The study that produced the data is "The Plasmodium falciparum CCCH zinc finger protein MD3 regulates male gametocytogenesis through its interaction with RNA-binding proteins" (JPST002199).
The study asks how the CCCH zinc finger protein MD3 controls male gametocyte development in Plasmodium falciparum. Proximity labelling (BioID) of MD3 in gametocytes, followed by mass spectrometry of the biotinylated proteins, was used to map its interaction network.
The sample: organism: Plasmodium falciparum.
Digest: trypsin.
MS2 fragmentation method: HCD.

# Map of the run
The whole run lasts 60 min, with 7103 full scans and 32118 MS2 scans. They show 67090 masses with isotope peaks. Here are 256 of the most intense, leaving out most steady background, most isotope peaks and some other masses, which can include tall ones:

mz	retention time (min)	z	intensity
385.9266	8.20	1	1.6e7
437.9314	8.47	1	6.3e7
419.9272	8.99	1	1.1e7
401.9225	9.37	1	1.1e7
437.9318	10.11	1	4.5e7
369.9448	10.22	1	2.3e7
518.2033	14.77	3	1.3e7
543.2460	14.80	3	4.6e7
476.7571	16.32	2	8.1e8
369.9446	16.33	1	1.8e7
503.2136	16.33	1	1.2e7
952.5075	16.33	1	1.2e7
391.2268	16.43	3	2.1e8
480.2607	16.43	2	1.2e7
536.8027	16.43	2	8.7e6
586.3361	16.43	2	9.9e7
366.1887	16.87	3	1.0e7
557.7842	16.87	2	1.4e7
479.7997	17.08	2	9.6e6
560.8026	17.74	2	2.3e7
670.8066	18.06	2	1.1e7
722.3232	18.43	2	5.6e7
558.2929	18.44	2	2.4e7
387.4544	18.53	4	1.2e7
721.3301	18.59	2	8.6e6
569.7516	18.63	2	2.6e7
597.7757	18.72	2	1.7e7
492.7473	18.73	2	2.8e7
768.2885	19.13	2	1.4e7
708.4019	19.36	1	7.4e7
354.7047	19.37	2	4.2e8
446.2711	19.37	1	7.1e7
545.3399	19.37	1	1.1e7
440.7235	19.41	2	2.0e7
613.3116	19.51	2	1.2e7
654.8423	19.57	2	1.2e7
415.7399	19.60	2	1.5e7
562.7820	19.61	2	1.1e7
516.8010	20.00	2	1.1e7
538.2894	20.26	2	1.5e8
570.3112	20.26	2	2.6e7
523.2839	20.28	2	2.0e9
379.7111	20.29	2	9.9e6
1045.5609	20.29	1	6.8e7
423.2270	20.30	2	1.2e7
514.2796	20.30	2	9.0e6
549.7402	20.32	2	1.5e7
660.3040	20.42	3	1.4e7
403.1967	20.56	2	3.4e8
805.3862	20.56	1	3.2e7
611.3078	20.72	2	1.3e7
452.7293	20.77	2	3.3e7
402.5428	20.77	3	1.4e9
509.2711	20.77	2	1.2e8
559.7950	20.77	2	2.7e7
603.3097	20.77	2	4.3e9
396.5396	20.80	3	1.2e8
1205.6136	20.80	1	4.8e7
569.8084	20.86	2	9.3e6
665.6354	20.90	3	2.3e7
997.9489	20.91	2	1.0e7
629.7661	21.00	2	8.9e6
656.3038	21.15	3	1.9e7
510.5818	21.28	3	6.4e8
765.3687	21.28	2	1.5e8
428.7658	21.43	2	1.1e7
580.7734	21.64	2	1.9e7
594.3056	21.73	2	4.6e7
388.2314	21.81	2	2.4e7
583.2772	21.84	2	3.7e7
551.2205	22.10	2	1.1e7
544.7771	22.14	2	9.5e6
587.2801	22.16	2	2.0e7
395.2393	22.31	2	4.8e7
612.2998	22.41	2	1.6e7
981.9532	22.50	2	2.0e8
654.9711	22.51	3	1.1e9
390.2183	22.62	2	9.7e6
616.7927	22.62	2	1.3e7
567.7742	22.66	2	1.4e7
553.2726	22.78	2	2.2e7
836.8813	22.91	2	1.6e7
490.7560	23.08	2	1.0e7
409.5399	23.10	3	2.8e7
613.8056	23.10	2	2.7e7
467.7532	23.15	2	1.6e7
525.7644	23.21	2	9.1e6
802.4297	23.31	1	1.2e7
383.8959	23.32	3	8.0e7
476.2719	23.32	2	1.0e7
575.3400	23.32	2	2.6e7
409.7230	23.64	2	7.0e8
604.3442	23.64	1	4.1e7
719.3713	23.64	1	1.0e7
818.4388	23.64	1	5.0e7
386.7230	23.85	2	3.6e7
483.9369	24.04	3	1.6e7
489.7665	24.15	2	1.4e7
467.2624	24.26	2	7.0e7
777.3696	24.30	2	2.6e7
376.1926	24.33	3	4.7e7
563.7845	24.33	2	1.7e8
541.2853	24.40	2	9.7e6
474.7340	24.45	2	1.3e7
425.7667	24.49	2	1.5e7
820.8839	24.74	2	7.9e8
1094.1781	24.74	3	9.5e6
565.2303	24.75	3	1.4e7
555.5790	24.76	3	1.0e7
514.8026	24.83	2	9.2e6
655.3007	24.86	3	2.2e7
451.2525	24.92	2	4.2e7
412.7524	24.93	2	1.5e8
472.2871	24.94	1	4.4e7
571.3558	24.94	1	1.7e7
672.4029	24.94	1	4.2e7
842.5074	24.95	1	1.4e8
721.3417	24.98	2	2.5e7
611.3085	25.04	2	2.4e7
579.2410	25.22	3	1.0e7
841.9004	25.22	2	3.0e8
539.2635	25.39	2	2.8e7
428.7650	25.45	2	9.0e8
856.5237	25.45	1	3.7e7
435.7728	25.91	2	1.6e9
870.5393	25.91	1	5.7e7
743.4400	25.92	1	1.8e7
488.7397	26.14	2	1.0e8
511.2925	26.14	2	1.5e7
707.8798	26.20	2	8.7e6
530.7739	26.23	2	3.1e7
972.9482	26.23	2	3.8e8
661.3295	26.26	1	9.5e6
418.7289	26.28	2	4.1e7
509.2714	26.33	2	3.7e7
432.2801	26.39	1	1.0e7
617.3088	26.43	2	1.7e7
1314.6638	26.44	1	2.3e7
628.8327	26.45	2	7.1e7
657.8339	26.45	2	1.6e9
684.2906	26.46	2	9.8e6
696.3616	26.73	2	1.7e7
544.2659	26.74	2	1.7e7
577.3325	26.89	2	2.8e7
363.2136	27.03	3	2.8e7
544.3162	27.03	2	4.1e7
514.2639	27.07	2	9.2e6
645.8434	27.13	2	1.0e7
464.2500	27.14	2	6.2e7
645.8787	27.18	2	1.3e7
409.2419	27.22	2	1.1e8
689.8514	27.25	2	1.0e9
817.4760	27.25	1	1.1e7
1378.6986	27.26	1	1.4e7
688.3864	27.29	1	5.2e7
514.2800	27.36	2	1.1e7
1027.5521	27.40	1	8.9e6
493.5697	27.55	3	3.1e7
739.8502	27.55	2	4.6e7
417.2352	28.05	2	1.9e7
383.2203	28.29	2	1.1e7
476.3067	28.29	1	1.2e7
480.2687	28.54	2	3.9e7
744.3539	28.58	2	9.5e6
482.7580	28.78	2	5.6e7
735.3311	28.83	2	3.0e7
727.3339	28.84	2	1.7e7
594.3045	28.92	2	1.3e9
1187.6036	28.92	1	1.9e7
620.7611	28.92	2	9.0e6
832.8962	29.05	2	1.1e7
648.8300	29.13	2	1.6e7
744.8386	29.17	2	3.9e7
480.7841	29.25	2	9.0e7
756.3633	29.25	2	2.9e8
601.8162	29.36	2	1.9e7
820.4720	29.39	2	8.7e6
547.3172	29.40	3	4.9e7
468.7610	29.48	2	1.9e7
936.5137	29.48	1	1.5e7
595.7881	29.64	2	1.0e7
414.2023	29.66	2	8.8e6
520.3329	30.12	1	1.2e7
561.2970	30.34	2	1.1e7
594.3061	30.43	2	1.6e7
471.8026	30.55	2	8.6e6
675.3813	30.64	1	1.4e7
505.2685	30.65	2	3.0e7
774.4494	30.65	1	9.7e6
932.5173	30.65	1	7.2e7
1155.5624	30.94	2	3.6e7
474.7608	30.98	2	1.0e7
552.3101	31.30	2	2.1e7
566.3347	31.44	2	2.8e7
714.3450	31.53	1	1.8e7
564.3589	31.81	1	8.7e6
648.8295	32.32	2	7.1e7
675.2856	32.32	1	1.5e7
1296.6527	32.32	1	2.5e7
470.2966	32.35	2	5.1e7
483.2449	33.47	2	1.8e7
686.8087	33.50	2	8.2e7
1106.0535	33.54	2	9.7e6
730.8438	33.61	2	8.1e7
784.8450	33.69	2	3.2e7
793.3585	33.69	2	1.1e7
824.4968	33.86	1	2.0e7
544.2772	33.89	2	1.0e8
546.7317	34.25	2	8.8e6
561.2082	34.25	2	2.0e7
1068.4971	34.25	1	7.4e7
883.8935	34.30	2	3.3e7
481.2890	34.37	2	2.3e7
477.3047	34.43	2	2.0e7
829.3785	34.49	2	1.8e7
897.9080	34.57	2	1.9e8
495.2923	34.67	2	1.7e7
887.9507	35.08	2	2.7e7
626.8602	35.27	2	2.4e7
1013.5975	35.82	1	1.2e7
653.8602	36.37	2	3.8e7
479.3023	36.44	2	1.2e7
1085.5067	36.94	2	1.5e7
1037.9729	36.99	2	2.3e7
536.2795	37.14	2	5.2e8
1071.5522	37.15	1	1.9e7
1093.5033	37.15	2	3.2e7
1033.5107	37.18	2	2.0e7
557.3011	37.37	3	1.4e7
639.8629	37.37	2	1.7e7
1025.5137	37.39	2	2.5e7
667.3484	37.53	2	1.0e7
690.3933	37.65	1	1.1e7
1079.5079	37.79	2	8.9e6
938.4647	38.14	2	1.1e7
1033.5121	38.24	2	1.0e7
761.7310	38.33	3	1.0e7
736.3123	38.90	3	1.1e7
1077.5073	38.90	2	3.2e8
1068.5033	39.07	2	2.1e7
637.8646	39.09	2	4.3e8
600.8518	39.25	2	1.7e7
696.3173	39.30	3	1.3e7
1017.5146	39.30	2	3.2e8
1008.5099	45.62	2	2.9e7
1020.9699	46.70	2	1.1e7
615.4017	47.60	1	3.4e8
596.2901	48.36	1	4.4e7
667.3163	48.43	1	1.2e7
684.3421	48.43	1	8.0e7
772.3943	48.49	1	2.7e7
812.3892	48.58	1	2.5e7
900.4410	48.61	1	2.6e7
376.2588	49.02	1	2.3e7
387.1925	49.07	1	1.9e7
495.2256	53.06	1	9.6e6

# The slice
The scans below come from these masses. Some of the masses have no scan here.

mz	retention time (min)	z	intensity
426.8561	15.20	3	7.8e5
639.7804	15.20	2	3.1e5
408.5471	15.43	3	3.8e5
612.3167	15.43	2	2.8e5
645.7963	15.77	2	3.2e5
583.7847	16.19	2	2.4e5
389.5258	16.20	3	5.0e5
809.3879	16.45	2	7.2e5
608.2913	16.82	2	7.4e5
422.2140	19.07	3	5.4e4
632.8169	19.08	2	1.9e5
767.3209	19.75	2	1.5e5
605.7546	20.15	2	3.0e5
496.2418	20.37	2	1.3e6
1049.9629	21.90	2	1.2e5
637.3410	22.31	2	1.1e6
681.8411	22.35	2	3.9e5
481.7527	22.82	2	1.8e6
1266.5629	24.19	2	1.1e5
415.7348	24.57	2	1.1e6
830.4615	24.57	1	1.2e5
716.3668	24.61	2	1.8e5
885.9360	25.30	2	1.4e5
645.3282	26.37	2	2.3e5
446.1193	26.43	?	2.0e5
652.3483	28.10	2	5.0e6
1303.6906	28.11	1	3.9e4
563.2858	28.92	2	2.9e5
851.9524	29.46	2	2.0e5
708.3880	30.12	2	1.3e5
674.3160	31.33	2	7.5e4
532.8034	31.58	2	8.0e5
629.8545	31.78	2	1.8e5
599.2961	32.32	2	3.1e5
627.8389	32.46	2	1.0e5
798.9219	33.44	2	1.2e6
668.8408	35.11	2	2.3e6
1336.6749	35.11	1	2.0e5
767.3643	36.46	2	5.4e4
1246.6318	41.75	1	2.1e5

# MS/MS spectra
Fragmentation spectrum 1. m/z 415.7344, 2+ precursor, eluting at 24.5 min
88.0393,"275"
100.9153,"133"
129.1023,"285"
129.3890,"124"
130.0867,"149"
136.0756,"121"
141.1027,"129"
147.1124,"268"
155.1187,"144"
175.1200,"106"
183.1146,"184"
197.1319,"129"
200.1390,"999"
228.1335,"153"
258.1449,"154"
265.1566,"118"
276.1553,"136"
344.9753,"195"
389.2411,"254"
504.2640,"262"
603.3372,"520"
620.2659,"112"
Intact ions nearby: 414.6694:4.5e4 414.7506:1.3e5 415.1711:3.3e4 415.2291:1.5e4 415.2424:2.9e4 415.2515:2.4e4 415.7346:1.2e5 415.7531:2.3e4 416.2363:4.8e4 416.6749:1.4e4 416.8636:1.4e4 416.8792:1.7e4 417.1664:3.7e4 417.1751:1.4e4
Ion assignments:
ion	m/z
y1 +K	147.1124
y2 +E	276.1553
y3 +L	389.2411
y4 +D	504.2640
y5 +V	603.3372
b2 +NI	228.1335
y1-H2O	129.1023
y1-NH3	130.0867
y2-H2O	258.1449
a2	200.1390
imm. D	88.0393
Candidate peptides:
#1 NIVDLEK (prob. 98%)

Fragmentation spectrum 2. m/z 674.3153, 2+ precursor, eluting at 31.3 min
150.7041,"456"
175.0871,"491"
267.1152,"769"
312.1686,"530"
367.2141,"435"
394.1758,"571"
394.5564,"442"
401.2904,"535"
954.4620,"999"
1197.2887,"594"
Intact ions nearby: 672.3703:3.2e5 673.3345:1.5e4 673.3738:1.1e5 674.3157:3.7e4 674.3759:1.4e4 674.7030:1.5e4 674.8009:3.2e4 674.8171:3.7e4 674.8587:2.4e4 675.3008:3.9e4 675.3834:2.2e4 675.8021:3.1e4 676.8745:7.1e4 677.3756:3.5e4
Ion assignments: no assignments
Candidate peptides: unidentified

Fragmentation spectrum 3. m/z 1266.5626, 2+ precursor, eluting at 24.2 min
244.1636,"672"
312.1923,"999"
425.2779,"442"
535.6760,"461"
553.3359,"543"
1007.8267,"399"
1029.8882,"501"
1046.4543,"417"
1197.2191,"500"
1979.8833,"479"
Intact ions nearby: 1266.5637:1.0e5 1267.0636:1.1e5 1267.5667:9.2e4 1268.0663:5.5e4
Ion assignments:
ion	m/z
y2 +PK	244.1636
b3 +TPI	312.1923
b4 +I	425.2779
b5 +Q	553.3359
Candidate peptides:
#1 TPIIQSEMDNNDQENSTQNEPK (prob. 60%)

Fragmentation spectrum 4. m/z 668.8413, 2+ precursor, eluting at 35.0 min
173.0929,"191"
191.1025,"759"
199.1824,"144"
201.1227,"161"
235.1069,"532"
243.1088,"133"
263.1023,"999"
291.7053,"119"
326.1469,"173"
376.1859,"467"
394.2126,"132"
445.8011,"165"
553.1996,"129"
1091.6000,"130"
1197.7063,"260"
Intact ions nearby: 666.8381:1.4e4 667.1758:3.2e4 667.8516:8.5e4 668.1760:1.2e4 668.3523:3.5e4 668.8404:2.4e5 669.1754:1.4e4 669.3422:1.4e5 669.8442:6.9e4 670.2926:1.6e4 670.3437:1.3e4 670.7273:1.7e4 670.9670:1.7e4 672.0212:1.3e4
Ion assignments:
ion	m/z
y2 +TA	191.1025
b2 +DF	263.1023
b3 +L	376.1859
y2-H2O	173.0929
a2	235.1069
int. LS	201.1227
int. QN	243.1088
Candidate peptides:
#1 DFLLSQNQTVTA (prob. 90%)

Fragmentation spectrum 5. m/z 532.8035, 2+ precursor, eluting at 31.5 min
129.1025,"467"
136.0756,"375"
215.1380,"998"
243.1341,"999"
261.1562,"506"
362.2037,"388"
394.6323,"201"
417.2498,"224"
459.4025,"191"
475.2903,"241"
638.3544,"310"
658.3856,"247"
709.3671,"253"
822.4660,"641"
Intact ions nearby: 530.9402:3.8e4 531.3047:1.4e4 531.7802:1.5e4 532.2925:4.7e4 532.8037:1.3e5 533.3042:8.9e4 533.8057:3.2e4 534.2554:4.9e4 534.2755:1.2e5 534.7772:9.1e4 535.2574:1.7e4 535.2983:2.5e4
Ion assignments:
ion	m/z
y2 +NK	261.1562
y3 +T	362.2037
y4 +L	475.2903
y5 +Y	638.3544
y7 +LA	822.4660
b2 +IE	243.1341
y1-H2O	129.1025
a2	215.1380
imm. Y	136.0756
Candidate peptides:
#1 IELAYLTNK (prob. 99%)

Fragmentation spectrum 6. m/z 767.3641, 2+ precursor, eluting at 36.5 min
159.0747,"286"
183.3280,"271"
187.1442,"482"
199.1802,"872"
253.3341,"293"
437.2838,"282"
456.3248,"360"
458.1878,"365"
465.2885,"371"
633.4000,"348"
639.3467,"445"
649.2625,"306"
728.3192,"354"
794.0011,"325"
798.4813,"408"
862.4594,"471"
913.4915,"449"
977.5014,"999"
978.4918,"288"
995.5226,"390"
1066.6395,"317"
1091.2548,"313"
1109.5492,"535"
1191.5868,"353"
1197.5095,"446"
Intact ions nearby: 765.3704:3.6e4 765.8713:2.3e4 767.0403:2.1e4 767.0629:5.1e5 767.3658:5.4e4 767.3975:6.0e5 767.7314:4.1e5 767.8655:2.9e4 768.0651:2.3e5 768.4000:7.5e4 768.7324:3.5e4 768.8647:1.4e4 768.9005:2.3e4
Ion assignments: no assignments
Candidate peptides: unidentified

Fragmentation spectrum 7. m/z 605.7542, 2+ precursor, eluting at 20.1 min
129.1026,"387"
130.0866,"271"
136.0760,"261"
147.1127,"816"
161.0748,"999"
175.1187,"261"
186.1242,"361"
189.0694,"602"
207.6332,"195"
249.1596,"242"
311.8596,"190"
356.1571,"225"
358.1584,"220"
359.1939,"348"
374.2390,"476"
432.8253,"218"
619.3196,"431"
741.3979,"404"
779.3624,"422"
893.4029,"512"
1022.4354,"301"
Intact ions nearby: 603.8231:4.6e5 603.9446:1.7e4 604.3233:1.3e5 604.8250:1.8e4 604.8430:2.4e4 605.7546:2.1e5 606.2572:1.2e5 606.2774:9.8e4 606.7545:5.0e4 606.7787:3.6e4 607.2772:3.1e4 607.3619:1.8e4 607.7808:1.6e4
Ion assignments:
ion	m/z
y1 +K	147.1127
y3 +NI	374.2390
y5 +NM	619.3196
y6 +C[+57.0215]	779.3624
y7 +N	893.4029
y8 +E	1022.4354
b2 +GM	189.0694
y1-H2O	129.1026
y1-NH3	130.0866
a2	161.0748
Candidate peptides:
#1 GMENC[+57.0215]NMNIK (prob. 99%)

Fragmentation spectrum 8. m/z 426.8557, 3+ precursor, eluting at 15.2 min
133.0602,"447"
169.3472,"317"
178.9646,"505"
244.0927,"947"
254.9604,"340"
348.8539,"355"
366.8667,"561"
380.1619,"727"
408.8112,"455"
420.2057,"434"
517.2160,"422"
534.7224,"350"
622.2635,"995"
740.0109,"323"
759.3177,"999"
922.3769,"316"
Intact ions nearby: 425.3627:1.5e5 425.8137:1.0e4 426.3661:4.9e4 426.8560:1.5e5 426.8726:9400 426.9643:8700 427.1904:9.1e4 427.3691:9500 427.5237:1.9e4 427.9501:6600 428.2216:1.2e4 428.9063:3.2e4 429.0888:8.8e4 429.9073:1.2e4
Ion assignments:
ion	m/z
y3 +MNR	420.2057
y5 +SD	622.2635
y6 +H	759.3177
y6++	380.1619
y7 +Y	922.3769
y4-H2O	517.2160
int. DQ	244.0927
Candidate peptides:
#1 LDQYHSDMNR (prob. 90%)

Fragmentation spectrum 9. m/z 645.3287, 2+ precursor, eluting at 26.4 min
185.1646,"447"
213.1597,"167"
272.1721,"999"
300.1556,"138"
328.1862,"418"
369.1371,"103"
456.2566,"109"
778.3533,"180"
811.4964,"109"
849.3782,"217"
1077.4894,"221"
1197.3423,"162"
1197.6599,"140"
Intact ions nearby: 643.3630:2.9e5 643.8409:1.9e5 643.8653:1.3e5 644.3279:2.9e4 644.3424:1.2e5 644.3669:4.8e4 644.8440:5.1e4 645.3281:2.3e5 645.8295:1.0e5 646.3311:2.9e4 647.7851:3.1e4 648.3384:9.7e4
Ion assignments:
ion	m/z
y2 +PR	272.1721
y6	778.3533
y7 +A	849.3782
y9 +DL	1077.4894
b2 +LV	213.1597
b3 +D	328.1862
a2	185.1646
int. DLA	300.1556
Candidate peptides:
#1 LVDLAYNNDPR (prob. 99%)

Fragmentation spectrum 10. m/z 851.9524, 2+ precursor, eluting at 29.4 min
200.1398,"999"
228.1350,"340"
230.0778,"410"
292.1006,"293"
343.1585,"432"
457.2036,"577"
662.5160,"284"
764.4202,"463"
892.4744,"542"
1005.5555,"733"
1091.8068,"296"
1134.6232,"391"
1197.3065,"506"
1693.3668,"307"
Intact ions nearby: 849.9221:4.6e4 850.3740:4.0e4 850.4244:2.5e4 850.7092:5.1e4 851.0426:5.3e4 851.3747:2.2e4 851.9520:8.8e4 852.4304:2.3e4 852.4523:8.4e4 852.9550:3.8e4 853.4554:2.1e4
Ion assignments:
ion	m/z
y7	764.4202
y8 +Q	892.4744
y9 +L	1005.5555
b2 +NI	228.1350
b4 +ND	457.2036
a2	200.1398
int. ND	230.0778
Candidate peptides:
#1 NINDLQLQTSTQSLK (prob. 90%)

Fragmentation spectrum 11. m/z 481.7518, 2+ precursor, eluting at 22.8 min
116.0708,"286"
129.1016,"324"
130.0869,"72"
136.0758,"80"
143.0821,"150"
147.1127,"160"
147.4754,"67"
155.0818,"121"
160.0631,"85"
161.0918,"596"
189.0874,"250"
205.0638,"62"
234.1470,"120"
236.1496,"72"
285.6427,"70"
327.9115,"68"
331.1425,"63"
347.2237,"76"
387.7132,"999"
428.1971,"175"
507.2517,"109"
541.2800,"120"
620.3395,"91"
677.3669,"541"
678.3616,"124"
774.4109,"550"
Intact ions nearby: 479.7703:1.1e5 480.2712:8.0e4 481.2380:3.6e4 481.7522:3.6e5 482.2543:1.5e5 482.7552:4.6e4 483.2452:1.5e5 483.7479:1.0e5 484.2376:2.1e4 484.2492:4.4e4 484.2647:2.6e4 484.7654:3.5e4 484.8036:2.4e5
Ion assignments:
ion	m/z
y1 +K	147.1127
y2 +S	234.1470
y3 +L	347.2237
y4 +C[+57.0215]	507.2517
y5 +L	620.3395
y6 +G	677.3669
y7 +P	774.4109
y7++	387.7132
b2 +TS	189.0874
y1-H2O	129.1016
y1-NH3	130.0869
a2	161.0918
int. PG	155.0818
int. GLC[+57.0215]	331.1425
int. PGLC[+57.0215]	428.1971
int. PGLC[+57.0215]L	541.2800
Candidate peptides:
#1 TSPGLC[+57.0215]LSK (prob. 99%)

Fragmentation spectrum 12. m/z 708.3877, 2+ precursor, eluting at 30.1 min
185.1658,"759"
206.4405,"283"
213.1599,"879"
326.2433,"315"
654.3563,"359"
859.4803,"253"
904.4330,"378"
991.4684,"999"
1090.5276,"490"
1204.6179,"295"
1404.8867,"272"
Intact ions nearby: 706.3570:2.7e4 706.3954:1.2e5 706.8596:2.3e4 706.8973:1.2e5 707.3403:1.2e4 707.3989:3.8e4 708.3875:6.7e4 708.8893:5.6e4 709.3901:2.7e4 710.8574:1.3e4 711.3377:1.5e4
Ion assignments:
ion	m/z
y8	904.4330
y9 +S	991.4684
y10 +V	1090.5276
b2 +LV	213.1599
b3 +I	326.2433
a2	185.1658
Candidate peptides:
#1 LVIVSSNCPSIQR (prob. 90%)

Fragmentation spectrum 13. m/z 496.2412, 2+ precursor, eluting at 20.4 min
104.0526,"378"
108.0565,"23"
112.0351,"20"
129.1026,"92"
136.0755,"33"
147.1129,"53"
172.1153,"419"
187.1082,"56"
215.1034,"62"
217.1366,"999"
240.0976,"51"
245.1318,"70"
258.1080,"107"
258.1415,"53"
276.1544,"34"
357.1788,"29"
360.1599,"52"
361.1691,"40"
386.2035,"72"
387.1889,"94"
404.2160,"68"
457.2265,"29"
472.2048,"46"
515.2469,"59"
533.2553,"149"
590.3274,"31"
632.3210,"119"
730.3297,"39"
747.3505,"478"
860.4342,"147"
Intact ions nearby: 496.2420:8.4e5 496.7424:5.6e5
Ion assignments:
ion	m/z
y1 +K	147.1129
y2 +E	276.1544
y3 +Q	404.2160
y4 +E	533.2553
y5 +V	632.3210
y6 +D	747.3505
y7 +I	860.4342
b2 +MI	245.1318
b3 +D	360.1599
y1-H2O	129.1026
y2-H2O	258.1415
y3-H2O	386.2035
y3-NH3	387.1889
y4-H2O	515.2469
y6-NH3	730.3297
a2	217.1366
int. DV-CO	187.1082
int. DV	215.1034
int. EQ-H2O	240.0976
int. EQ	258.1080
int. VEQ	357.1788
int. IDVE	457.2265
int. DVEQ	472.2048
imm. M	104.0526
Candidate peptides:
#1 MIDVEQEK (prob. 99%)

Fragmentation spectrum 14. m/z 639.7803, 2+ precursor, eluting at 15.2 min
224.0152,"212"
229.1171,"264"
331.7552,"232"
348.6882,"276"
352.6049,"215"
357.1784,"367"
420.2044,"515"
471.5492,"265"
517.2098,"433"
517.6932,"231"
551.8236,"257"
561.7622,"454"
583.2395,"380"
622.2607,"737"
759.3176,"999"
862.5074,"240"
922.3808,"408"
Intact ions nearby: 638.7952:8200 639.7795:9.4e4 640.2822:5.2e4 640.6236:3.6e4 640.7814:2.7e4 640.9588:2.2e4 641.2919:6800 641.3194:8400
Same neutral mass as scan 8, in a different charge state and at about the same time. Shared peaks include that scan's y3, y5, y6 and y7.
Ion assignments:
ion	m/z
y3 +MNR	420.2044
y5 +SD	622.2607
y6 +H	759.3176
y7 +Y	922.3808
y9++ +DQ	583.2395
b2 +LD	229.1171
b3 +Q	357.1784
y4-H2O	517.2098
Candidate peptides:
#1 LDQYHSDMNR (prob. 99%)

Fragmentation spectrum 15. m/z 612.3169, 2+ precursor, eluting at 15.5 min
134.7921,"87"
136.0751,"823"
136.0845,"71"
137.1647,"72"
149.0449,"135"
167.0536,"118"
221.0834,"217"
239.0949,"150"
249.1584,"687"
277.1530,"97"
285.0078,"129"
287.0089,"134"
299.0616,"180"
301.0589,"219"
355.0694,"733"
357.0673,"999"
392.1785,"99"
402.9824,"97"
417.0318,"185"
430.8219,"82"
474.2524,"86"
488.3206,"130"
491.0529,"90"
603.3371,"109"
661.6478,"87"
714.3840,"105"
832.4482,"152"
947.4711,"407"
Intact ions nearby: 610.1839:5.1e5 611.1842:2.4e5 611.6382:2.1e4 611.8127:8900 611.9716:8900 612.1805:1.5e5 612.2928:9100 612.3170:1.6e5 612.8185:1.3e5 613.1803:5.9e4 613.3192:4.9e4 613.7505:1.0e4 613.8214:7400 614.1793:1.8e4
Ion assignments:
ion	m/z
y4	488.3206
y5 +D	603.3371
y7 +TQ	832.4482
y8 +D	947.4711
b2 +YI	277.1530
b3 +D	392.1785
y6-NH3	714.3840
a2	249.1584
imm. Y	136.0751
Candidate peptides:
#1 YIDTQDVNKK (prob. 90%)

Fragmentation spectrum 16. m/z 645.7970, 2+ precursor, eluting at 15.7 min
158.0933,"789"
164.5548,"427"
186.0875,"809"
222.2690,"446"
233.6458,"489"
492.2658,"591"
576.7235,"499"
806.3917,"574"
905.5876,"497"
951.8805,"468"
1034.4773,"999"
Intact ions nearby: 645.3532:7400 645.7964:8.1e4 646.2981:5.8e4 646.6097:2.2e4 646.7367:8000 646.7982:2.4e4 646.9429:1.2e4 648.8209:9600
Ion assignments:
ion	m/z
y4	492.2658
y7 +GEQ	806.3917
y9 +NN	1034.4773
b2 +NA	186.0875
a2	158.0933
Candidate peptides:
#1 NAANNGEQVMSR (prob. 90%)

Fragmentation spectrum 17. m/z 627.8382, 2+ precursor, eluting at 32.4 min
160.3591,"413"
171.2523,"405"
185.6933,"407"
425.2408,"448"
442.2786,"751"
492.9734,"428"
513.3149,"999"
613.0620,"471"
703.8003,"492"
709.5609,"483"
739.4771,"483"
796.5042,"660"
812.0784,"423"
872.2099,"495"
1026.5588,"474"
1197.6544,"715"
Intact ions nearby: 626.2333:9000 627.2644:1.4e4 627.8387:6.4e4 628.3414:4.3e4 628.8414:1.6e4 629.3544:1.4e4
Ion assignments:
ion	m/z
y4	442.2786
y5 +A	513.3149
y7 +LI	739.4771
y8 +G	796.5042
y10 +DD	1026.5588
Candidate peptides:
#1 LDDDGLIAPGIR (prob. 90%)

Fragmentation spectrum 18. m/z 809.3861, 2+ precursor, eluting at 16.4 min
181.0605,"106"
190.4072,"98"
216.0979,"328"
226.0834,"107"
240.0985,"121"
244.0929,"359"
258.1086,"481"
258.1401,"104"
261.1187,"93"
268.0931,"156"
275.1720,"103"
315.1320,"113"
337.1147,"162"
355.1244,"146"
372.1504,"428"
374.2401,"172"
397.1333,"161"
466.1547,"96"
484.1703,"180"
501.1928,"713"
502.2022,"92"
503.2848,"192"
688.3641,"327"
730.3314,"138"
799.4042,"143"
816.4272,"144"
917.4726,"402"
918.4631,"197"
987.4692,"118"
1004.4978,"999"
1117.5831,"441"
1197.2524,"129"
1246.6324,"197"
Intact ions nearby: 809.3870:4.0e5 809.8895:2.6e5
Ion assignments:
ion	m/z
y2 +QK	275.1720
y3 +V	374.2401
y4 +E	503.2848
y6 +GQ	688.3641
y7 +Q	816.4272
y8 +T	917.4726
y9 +S	1004.4978
y10 +I	1117.5831
y11 +E	1246.6324
b2 +NE	244.0929
b3 +Q	372.1504
b4 +E	501.1928
y2-NH3	258.1401
y7-NH3	799.4042
y9-NH3	987.4692
b2-H2O	226.0834
b3-NH3	355.1244
b4-NH3	484.1703
a2	216.0979
int. EQ-H2O	240.0985
int. EQ	258.1086
int. GQE	315.1320
Candidate peptides:
#1 NEQEISTQGQEVQK (prob. 99%)

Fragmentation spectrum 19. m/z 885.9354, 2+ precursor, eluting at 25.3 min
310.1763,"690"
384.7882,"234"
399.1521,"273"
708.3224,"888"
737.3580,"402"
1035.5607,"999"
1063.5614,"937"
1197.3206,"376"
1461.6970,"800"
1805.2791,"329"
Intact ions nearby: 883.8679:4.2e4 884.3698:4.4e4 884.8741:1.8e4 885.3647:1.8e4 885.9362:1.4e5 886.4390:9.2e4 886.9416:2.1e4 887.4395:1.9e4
Ion assignments:
ion	m/z
y2 +YK	310.1763
y6	708.3224
b6	737.3580
b9 +VQV	1063.5614
b13	1461.6970
a9	1035.5607
int. PEGD	399.1521
Candidate peptides:
#1 [+42.0106]-SRPEPQVQVPEGDYK (prob. 60%)

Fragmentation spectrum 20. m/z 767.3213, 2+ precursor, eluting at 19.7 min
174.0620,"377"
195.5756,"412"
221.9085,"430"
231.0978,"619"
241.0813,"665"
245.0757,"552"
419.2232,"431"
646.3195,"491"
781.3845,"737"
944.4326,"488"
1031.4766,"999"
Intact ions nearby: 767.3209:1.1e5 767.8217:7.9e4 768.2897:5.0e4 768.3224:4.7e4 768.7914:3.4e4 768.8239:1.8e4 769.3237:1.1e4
Ion assignments:
ion	m/z
y4	419.2232
y7 +NTF	781.3845
y8 +Y	944.4326
y9 +S	1031.4766
b2-H2O	241.0813
a2	231.0978
int. ED	245.0757
Candidate peptides:
#1 EEDESYNTFNGTK (prob. 90%)

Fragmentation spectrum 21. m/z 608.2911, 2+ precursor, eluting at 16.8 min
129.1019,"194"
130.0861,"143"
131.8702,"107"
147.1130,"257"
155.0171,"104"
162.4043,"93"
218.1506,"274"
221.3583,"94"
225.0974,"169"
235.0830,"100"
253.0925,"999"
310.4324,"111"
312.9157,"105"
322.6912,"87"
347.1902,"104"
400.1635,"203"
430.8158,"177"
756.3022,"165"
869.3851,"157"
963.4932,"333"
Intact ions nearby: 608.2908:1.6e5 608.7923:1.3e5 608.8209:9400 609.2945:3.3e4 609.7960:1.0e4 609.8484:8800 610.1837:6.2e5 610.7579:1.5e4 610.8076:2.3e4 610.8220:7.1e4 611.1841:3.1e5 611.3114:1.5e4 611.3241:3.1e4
Ion assignments:
ion	m/z
y1 +K	147.1130
y2 +A	218.1506
y3 +E	347.1902
y8	963.4932
b2 +DH	253.0925
b3 +F	400.1635
b6 +QNN	756.3022
b7 +I	869.3851
y1-H2O	129.1019
y1-NH3	130.0861
b2-H2O	235.0830
a2	225.0974
Candidate peptides:
#1 DHFQNNIEAK (prob. 99%)

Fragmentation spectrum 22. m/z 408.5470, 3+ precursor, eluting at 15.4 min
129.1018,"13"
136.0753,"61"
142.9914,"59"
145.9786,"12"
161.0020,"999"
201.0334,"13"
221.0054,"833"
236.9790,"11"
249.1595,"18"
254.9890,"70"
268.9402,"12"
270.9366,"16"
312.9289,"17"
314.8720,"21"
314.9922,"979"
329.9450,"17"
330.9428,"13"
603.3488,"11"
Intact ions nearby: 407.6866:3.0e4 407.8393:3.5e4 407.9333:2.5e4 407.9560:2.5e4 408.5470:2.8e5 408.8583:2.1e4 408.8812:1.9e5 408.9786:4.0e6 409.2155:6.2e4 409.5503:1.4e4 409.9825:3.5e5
Ion assignments:
ion	m/z
y5	603.3488
y1-H2O	129.1018
a2	249.1595
imm. Y	136.0753
Candidate peptides:
#1 YIDTQDVNKK (prob. 60%)

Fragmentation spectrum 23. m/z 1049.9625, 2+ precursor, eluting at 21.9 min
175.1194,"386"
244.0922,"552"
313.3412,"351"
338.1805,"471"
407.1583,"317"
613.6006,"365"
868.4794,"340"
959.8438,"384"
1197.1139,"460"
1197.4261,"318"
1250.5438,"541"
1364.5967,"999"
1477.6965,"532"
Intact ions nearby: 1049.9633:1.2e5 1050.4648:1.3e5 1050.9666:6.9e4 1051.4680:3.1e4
Ion assignments:
ion	m/z
y1 +R	175.1194
y2 +Y	338.1805
y10	1250.5438
y11 +N	1364.5967
y12 +I	1477.6965
b2 +NE	244.0922
b3 +Y	407.1583
Candidate peptides:
#1 NEYNTINDNNNNNNIYR (prob. 90%)

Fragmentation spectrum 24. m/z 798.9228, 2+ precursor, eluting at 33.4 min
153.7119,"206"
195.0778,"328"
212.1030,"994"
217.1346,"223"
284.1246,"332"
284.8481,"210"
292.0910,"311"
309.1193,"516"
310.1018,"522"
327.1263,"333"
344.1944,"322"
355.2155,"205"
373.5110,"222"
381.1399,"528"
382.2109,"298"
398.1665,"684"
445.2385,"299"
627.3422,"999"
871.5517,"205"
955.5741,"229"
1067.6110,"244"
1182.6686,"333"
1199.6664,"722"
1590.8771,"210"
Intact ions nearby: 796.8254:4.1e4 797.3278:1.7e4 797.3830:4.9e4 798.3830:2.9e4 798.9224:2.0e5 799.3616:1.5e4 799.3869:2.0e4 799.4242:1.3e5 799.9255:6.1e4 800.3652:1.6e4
Ion assignments:
ion	m/z
y6	627.3422
y9 +VTK	955.5741
y11 +PF	1199.6664
b2 +NP	212.1030
b3 +D	327.1263
b4 +A	398.1665
y11-NH3	1182.6686
b2-NH3	195.0778
b3-H2O	309.1193
b3-NH3	310.1018
b4-NH3	381.1399
int. PDA	284.1246
int. PFV	344.1944
Candidate peptides:
#1 NPDAPFVTKPGNILN (prob. 90%)

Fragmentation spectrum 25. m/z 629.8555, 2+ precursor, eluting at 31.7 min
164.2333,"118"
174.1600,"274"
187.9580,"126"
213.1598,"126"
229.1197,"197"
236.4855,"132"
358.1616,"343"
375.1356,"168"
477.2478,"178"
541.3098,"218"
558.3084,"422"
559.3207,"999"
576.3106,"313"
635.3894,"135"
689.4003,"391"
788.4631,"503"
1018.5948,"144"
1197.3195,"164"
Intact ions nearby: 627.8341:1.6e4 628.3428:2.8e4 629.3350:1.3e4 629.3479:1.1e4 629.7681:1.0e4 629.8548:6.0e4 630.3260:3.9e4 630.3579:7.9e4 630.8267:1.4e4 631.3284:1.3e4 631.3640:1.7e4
Ion assignments:
ion	m/z
y5	477.2478
y6 +V	576.3106
y7 +L	689.4003
y8 +V	788.4631
b2 +ID	229.1197
b3 +E	358.1616
y6-H2O	558.3084
int. IV	213.1598
Candidate peptides:
#1 IDEIVLVGGSTR (prob. 99%)

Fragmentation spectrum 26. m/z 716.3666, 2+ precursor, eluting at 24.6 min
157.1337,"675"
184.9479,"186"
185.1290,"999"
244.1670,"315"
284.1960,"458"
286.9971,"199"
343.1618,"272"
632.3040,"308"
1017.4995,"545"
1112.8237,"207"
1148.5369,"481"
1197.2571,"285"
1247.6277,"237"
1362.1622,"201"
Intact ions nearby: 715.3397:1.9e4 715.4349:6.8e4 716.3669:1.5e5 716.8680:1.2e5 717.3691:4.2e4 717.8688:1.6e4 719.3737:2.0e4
Ion assignments:
ion	m/z
y5	632.3040
y9	1017.4995
y10 +M	1148.5369
y11 +V	1247.6277
b2 +AL	185.1290
b3 +V	284.1960
a2	157.1337
Candidate peptides:
#1 ALVMGNTINEQNK (prob. 90%)

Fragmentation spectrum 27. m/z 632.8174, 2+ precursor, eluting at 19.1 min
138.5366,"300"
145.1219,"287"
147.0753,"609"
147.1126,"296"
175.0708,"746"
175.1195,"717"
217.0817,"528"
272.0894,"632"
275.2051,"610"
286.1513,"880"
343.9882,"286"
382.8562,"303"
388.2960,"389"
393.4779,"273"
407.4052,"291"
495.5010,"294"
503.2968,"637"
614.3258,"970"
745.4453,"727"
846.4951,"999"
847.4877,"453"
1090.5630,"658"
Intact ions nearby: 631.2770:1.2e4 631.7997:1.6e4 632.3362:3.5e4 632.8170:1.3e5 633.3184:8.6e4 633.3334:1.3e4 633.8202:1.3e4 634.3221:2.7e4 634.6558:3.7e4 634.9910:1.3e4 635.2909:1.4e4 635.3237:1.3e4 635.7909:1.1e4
Ion assignments:
ion	m/z
y1 +K	147.1126
y2 +K	275.2051
y3 +I	388.2960
y6 +LED	745.4453
y7 +T	846.4951
y9 +DE	1090.5630
b2 +SS	175.0708
b3-H2O	272.0894
a2	147.0753
Candidate peptides:
#1 SSDETLEDIKK (prob. 99%)

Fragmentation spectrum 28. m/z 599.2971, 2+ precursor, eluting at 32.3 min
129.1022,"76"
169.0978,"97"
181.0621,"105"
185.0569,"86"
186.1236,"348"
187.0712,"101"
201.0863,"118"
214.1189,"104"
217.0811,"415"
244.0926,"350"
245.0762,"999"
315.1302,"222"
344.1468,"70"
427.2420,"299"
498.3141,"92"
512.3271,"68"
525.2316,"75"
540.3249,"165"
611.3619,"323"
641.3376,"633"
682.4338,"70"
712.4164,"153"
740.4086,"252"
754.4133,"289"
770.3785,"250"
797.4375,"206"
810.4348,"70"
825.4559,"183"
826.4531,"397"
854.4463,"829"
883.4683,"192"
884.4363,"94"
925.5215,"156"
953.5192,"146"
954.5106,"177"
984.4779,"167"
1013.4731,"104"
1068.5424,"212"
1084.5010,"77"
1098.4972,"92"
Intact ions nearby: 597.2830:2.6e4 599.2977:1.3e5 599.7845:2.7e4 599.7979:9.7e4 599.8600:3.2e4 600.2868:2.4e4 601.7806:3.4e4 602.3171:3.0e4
Ion assignments: no assignments
Candidate peptides: not identified

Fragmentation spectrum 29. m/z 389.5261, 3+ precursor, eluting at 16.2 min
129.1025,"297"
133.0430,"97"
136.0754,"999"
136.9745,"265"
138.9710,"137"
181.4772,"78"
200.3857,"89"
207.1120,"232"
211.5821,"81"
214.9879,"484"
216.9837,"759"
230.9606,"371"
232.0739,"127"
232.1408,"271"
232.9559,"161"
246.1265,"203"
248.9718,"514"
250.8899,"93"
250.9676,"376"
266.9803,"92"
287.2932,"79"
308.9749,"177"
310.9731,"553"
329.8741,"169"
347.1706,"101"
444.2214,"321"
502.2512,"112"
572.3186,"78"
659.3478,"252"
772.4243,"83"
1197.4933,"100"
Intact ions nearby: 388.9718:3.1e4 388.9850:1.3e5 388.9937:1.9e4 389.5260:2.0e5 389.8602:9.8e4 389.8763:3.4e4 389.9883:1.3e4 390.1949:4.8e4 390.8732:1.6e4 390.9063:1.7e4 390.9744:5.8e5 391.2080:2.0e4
Ion assignments:
ion	m/z
y2 +GR	232.1408
y3 +D	347.1706
y4 +P	444.2214
y5 +K	572.3186
y6 +S	659.3478
y7 +L	772.4243
y9++ +AC[+57.0215]	502.2512
a2	207.1120
imm. C(cam)	133.0430
imm. Y	136.0754
Candidate peptides:
#1 YAC[+57.0215]LSKPDGR (prob. 99%)

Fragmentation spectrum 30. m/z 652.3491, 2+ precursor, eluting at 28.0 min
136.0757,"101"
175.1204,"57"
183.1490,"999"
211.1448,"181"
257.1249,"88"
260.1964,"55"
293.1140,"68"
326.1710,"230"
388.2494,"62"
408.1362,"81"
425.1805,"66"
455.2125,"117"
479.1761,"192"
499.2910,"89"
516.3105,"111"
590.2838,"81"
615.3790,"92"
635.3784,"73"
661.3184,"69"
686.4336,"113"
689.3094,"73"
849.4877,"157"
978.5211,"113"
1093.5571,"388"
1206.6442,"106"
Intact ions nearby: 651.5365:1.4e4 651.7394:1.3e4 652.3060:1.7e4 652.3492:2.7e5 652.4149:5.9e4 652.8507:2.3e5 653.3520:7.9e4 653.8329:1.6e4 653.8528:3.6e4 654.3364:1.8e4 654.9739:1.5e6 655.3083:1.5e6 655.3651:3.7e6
Ion assignments:
ion	m/z
y2 +LK	260.1964
y3 +Q	388.2494
y4 +Q	516.3105
y5 +V	615.3790
y7 +YA	849.4877
y8 +E	978.5211
y9 +D	1093.5571
y10 +I	1206.6442
b2 +PI	211.1448
b3 +D	326.1710
b4 +E	455.2125
b6 +YA	689.3094
y4-NH3	499.2910
a2	183.1490
a6	661.3184
int. QQ	257.1249
int. EY	293.1140
int. DEY	408.1362
int. DEYA	479.1761
imm. Y	136.0757
Candidate peptides:
#1 PIDEYAVQQLK (prob. 99%)

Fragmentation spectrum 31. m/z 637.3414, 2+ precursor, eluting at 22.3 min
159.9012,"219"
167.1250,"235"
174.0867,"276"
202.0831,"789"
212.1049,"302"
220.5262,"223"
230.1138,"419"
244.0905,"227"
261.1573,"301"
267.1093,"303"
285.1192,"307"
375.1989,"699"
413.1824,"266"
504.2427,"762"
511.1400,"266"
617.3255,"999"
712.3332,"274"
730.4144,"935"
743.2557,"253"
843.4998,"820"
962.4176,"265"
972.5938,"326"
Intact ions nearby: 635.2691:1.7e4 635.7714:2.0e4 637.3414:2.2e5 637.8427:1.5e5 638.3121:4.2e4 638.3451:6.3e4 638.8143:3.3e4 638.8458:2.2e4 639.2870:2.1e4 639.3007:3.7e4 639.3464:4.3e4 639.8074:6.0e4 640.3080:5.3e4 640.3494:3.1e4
Ion assignments:
ion	m/z
y2 +NK	261.1573
y3 +N	375.1989
y4 +E	504.2427
y5 +I	617.3255
y6 +I	730.4144
y7 +I	843.4998
b2 +NS	202.0831
b3-H2O	285.1192
b4-H2O	413.1824
a2	174.0867
int. TQ-H2O	212.1049
int. TQ	230.1138
Candidate peptides:
#1 NSTQIIIENNK (prob. 99%)

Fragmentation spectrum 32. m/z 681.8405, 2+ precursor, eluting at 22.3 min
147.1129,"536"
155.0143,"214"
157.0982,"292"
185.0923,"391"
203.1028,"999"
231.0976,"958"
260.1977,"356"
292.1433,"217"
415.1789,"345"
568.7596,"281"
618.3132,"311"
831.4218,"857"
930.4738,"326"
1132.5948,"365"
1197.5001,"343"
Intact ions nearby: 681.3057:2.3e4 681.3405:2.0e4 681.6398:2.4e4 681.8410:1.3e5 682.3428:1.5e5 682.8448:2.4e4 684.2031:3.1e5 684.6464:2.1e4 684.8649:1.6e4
Ion assignments:
ion	m/z
y1 +K	147.1129
y2 +I	260.1977
y5 +DEN	618.3132
y7 +NV	831.4218
y10 +TTV	1132.5948
b2 +TE	231.0976
b4-H2O	415.1789
a2	203.1028
Candidate peptides:
#1 TETTVNVDENIK (prob. 99%)

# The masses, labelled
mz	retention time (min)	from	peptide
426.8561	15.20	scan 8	LDQYHSDMNR
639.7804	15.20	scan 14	LDQYHSDMNR
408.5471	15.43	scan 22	YIDTQDVNKK (uncertain)
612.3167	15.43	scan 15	YIDTQDVNKK
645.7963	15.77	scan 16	NAANNGEQVMSR
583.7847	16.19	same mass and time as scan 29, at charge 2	YAC[+57.0215]LSKPDGR
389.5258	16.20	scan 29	YAC[+57.0215]LSKPDGR
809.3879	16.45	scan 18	NEQEISTQGQEVQK
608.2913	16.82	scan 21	DHFQNNIEAK
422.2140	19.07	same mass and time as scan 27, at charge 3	SSDETLEDIKK
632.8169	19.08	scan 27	SSDETLEDIKK
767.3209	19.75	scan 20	EEDESYNTFNGTK
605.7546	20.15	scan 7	GMENC[+57.0215]NMNIK
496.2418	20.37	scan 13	MIDVEQEK
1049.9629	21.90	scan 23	NEYNTINDNNNNNNIYR
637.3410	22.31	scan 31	NSTQIIIENNK
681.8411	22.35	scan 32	TETTVNVDENIK
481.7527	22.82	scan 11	TSPGLC[+57.0215]LSK
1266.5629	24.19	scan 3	TPIIQSEMDNNDQENSTQNEPK (uncertain)
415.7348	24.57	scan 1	NIVDLEK
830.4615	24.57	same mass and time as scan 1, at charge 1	NIVDLEK
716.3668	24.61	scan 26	ALVMGNTINEQNK
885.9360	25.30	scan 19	[+42.0106]-SRPEPQVQVPEGDYK (uncertain)
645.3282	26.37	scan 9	LVDLAYNNDPR
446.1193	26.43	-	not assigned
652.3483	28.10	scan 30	PIDEYAVQQLK
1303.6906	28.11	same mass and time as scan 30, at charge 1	PIDEYAVQQLK
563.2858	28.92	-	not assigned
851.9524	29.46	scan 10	NINDLQLQTSTQSLK
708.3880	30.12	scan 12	LVIVSSNCPSIQR
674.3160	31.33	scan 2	not assigned
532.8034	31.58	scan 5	IELAYLTNK
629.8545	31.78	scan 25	IDEIVLVGGSTR
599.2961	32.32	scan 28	not assigned
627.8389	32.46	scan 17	LDDDGLIAPGIR
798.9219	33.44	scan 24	NPDAPFVTKPGNILN
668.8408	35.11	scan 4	DFLLSQNQTVTA
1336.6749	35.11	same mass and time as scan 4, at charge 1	DFLLSQNQTVTA
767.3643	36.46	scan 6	not assigned
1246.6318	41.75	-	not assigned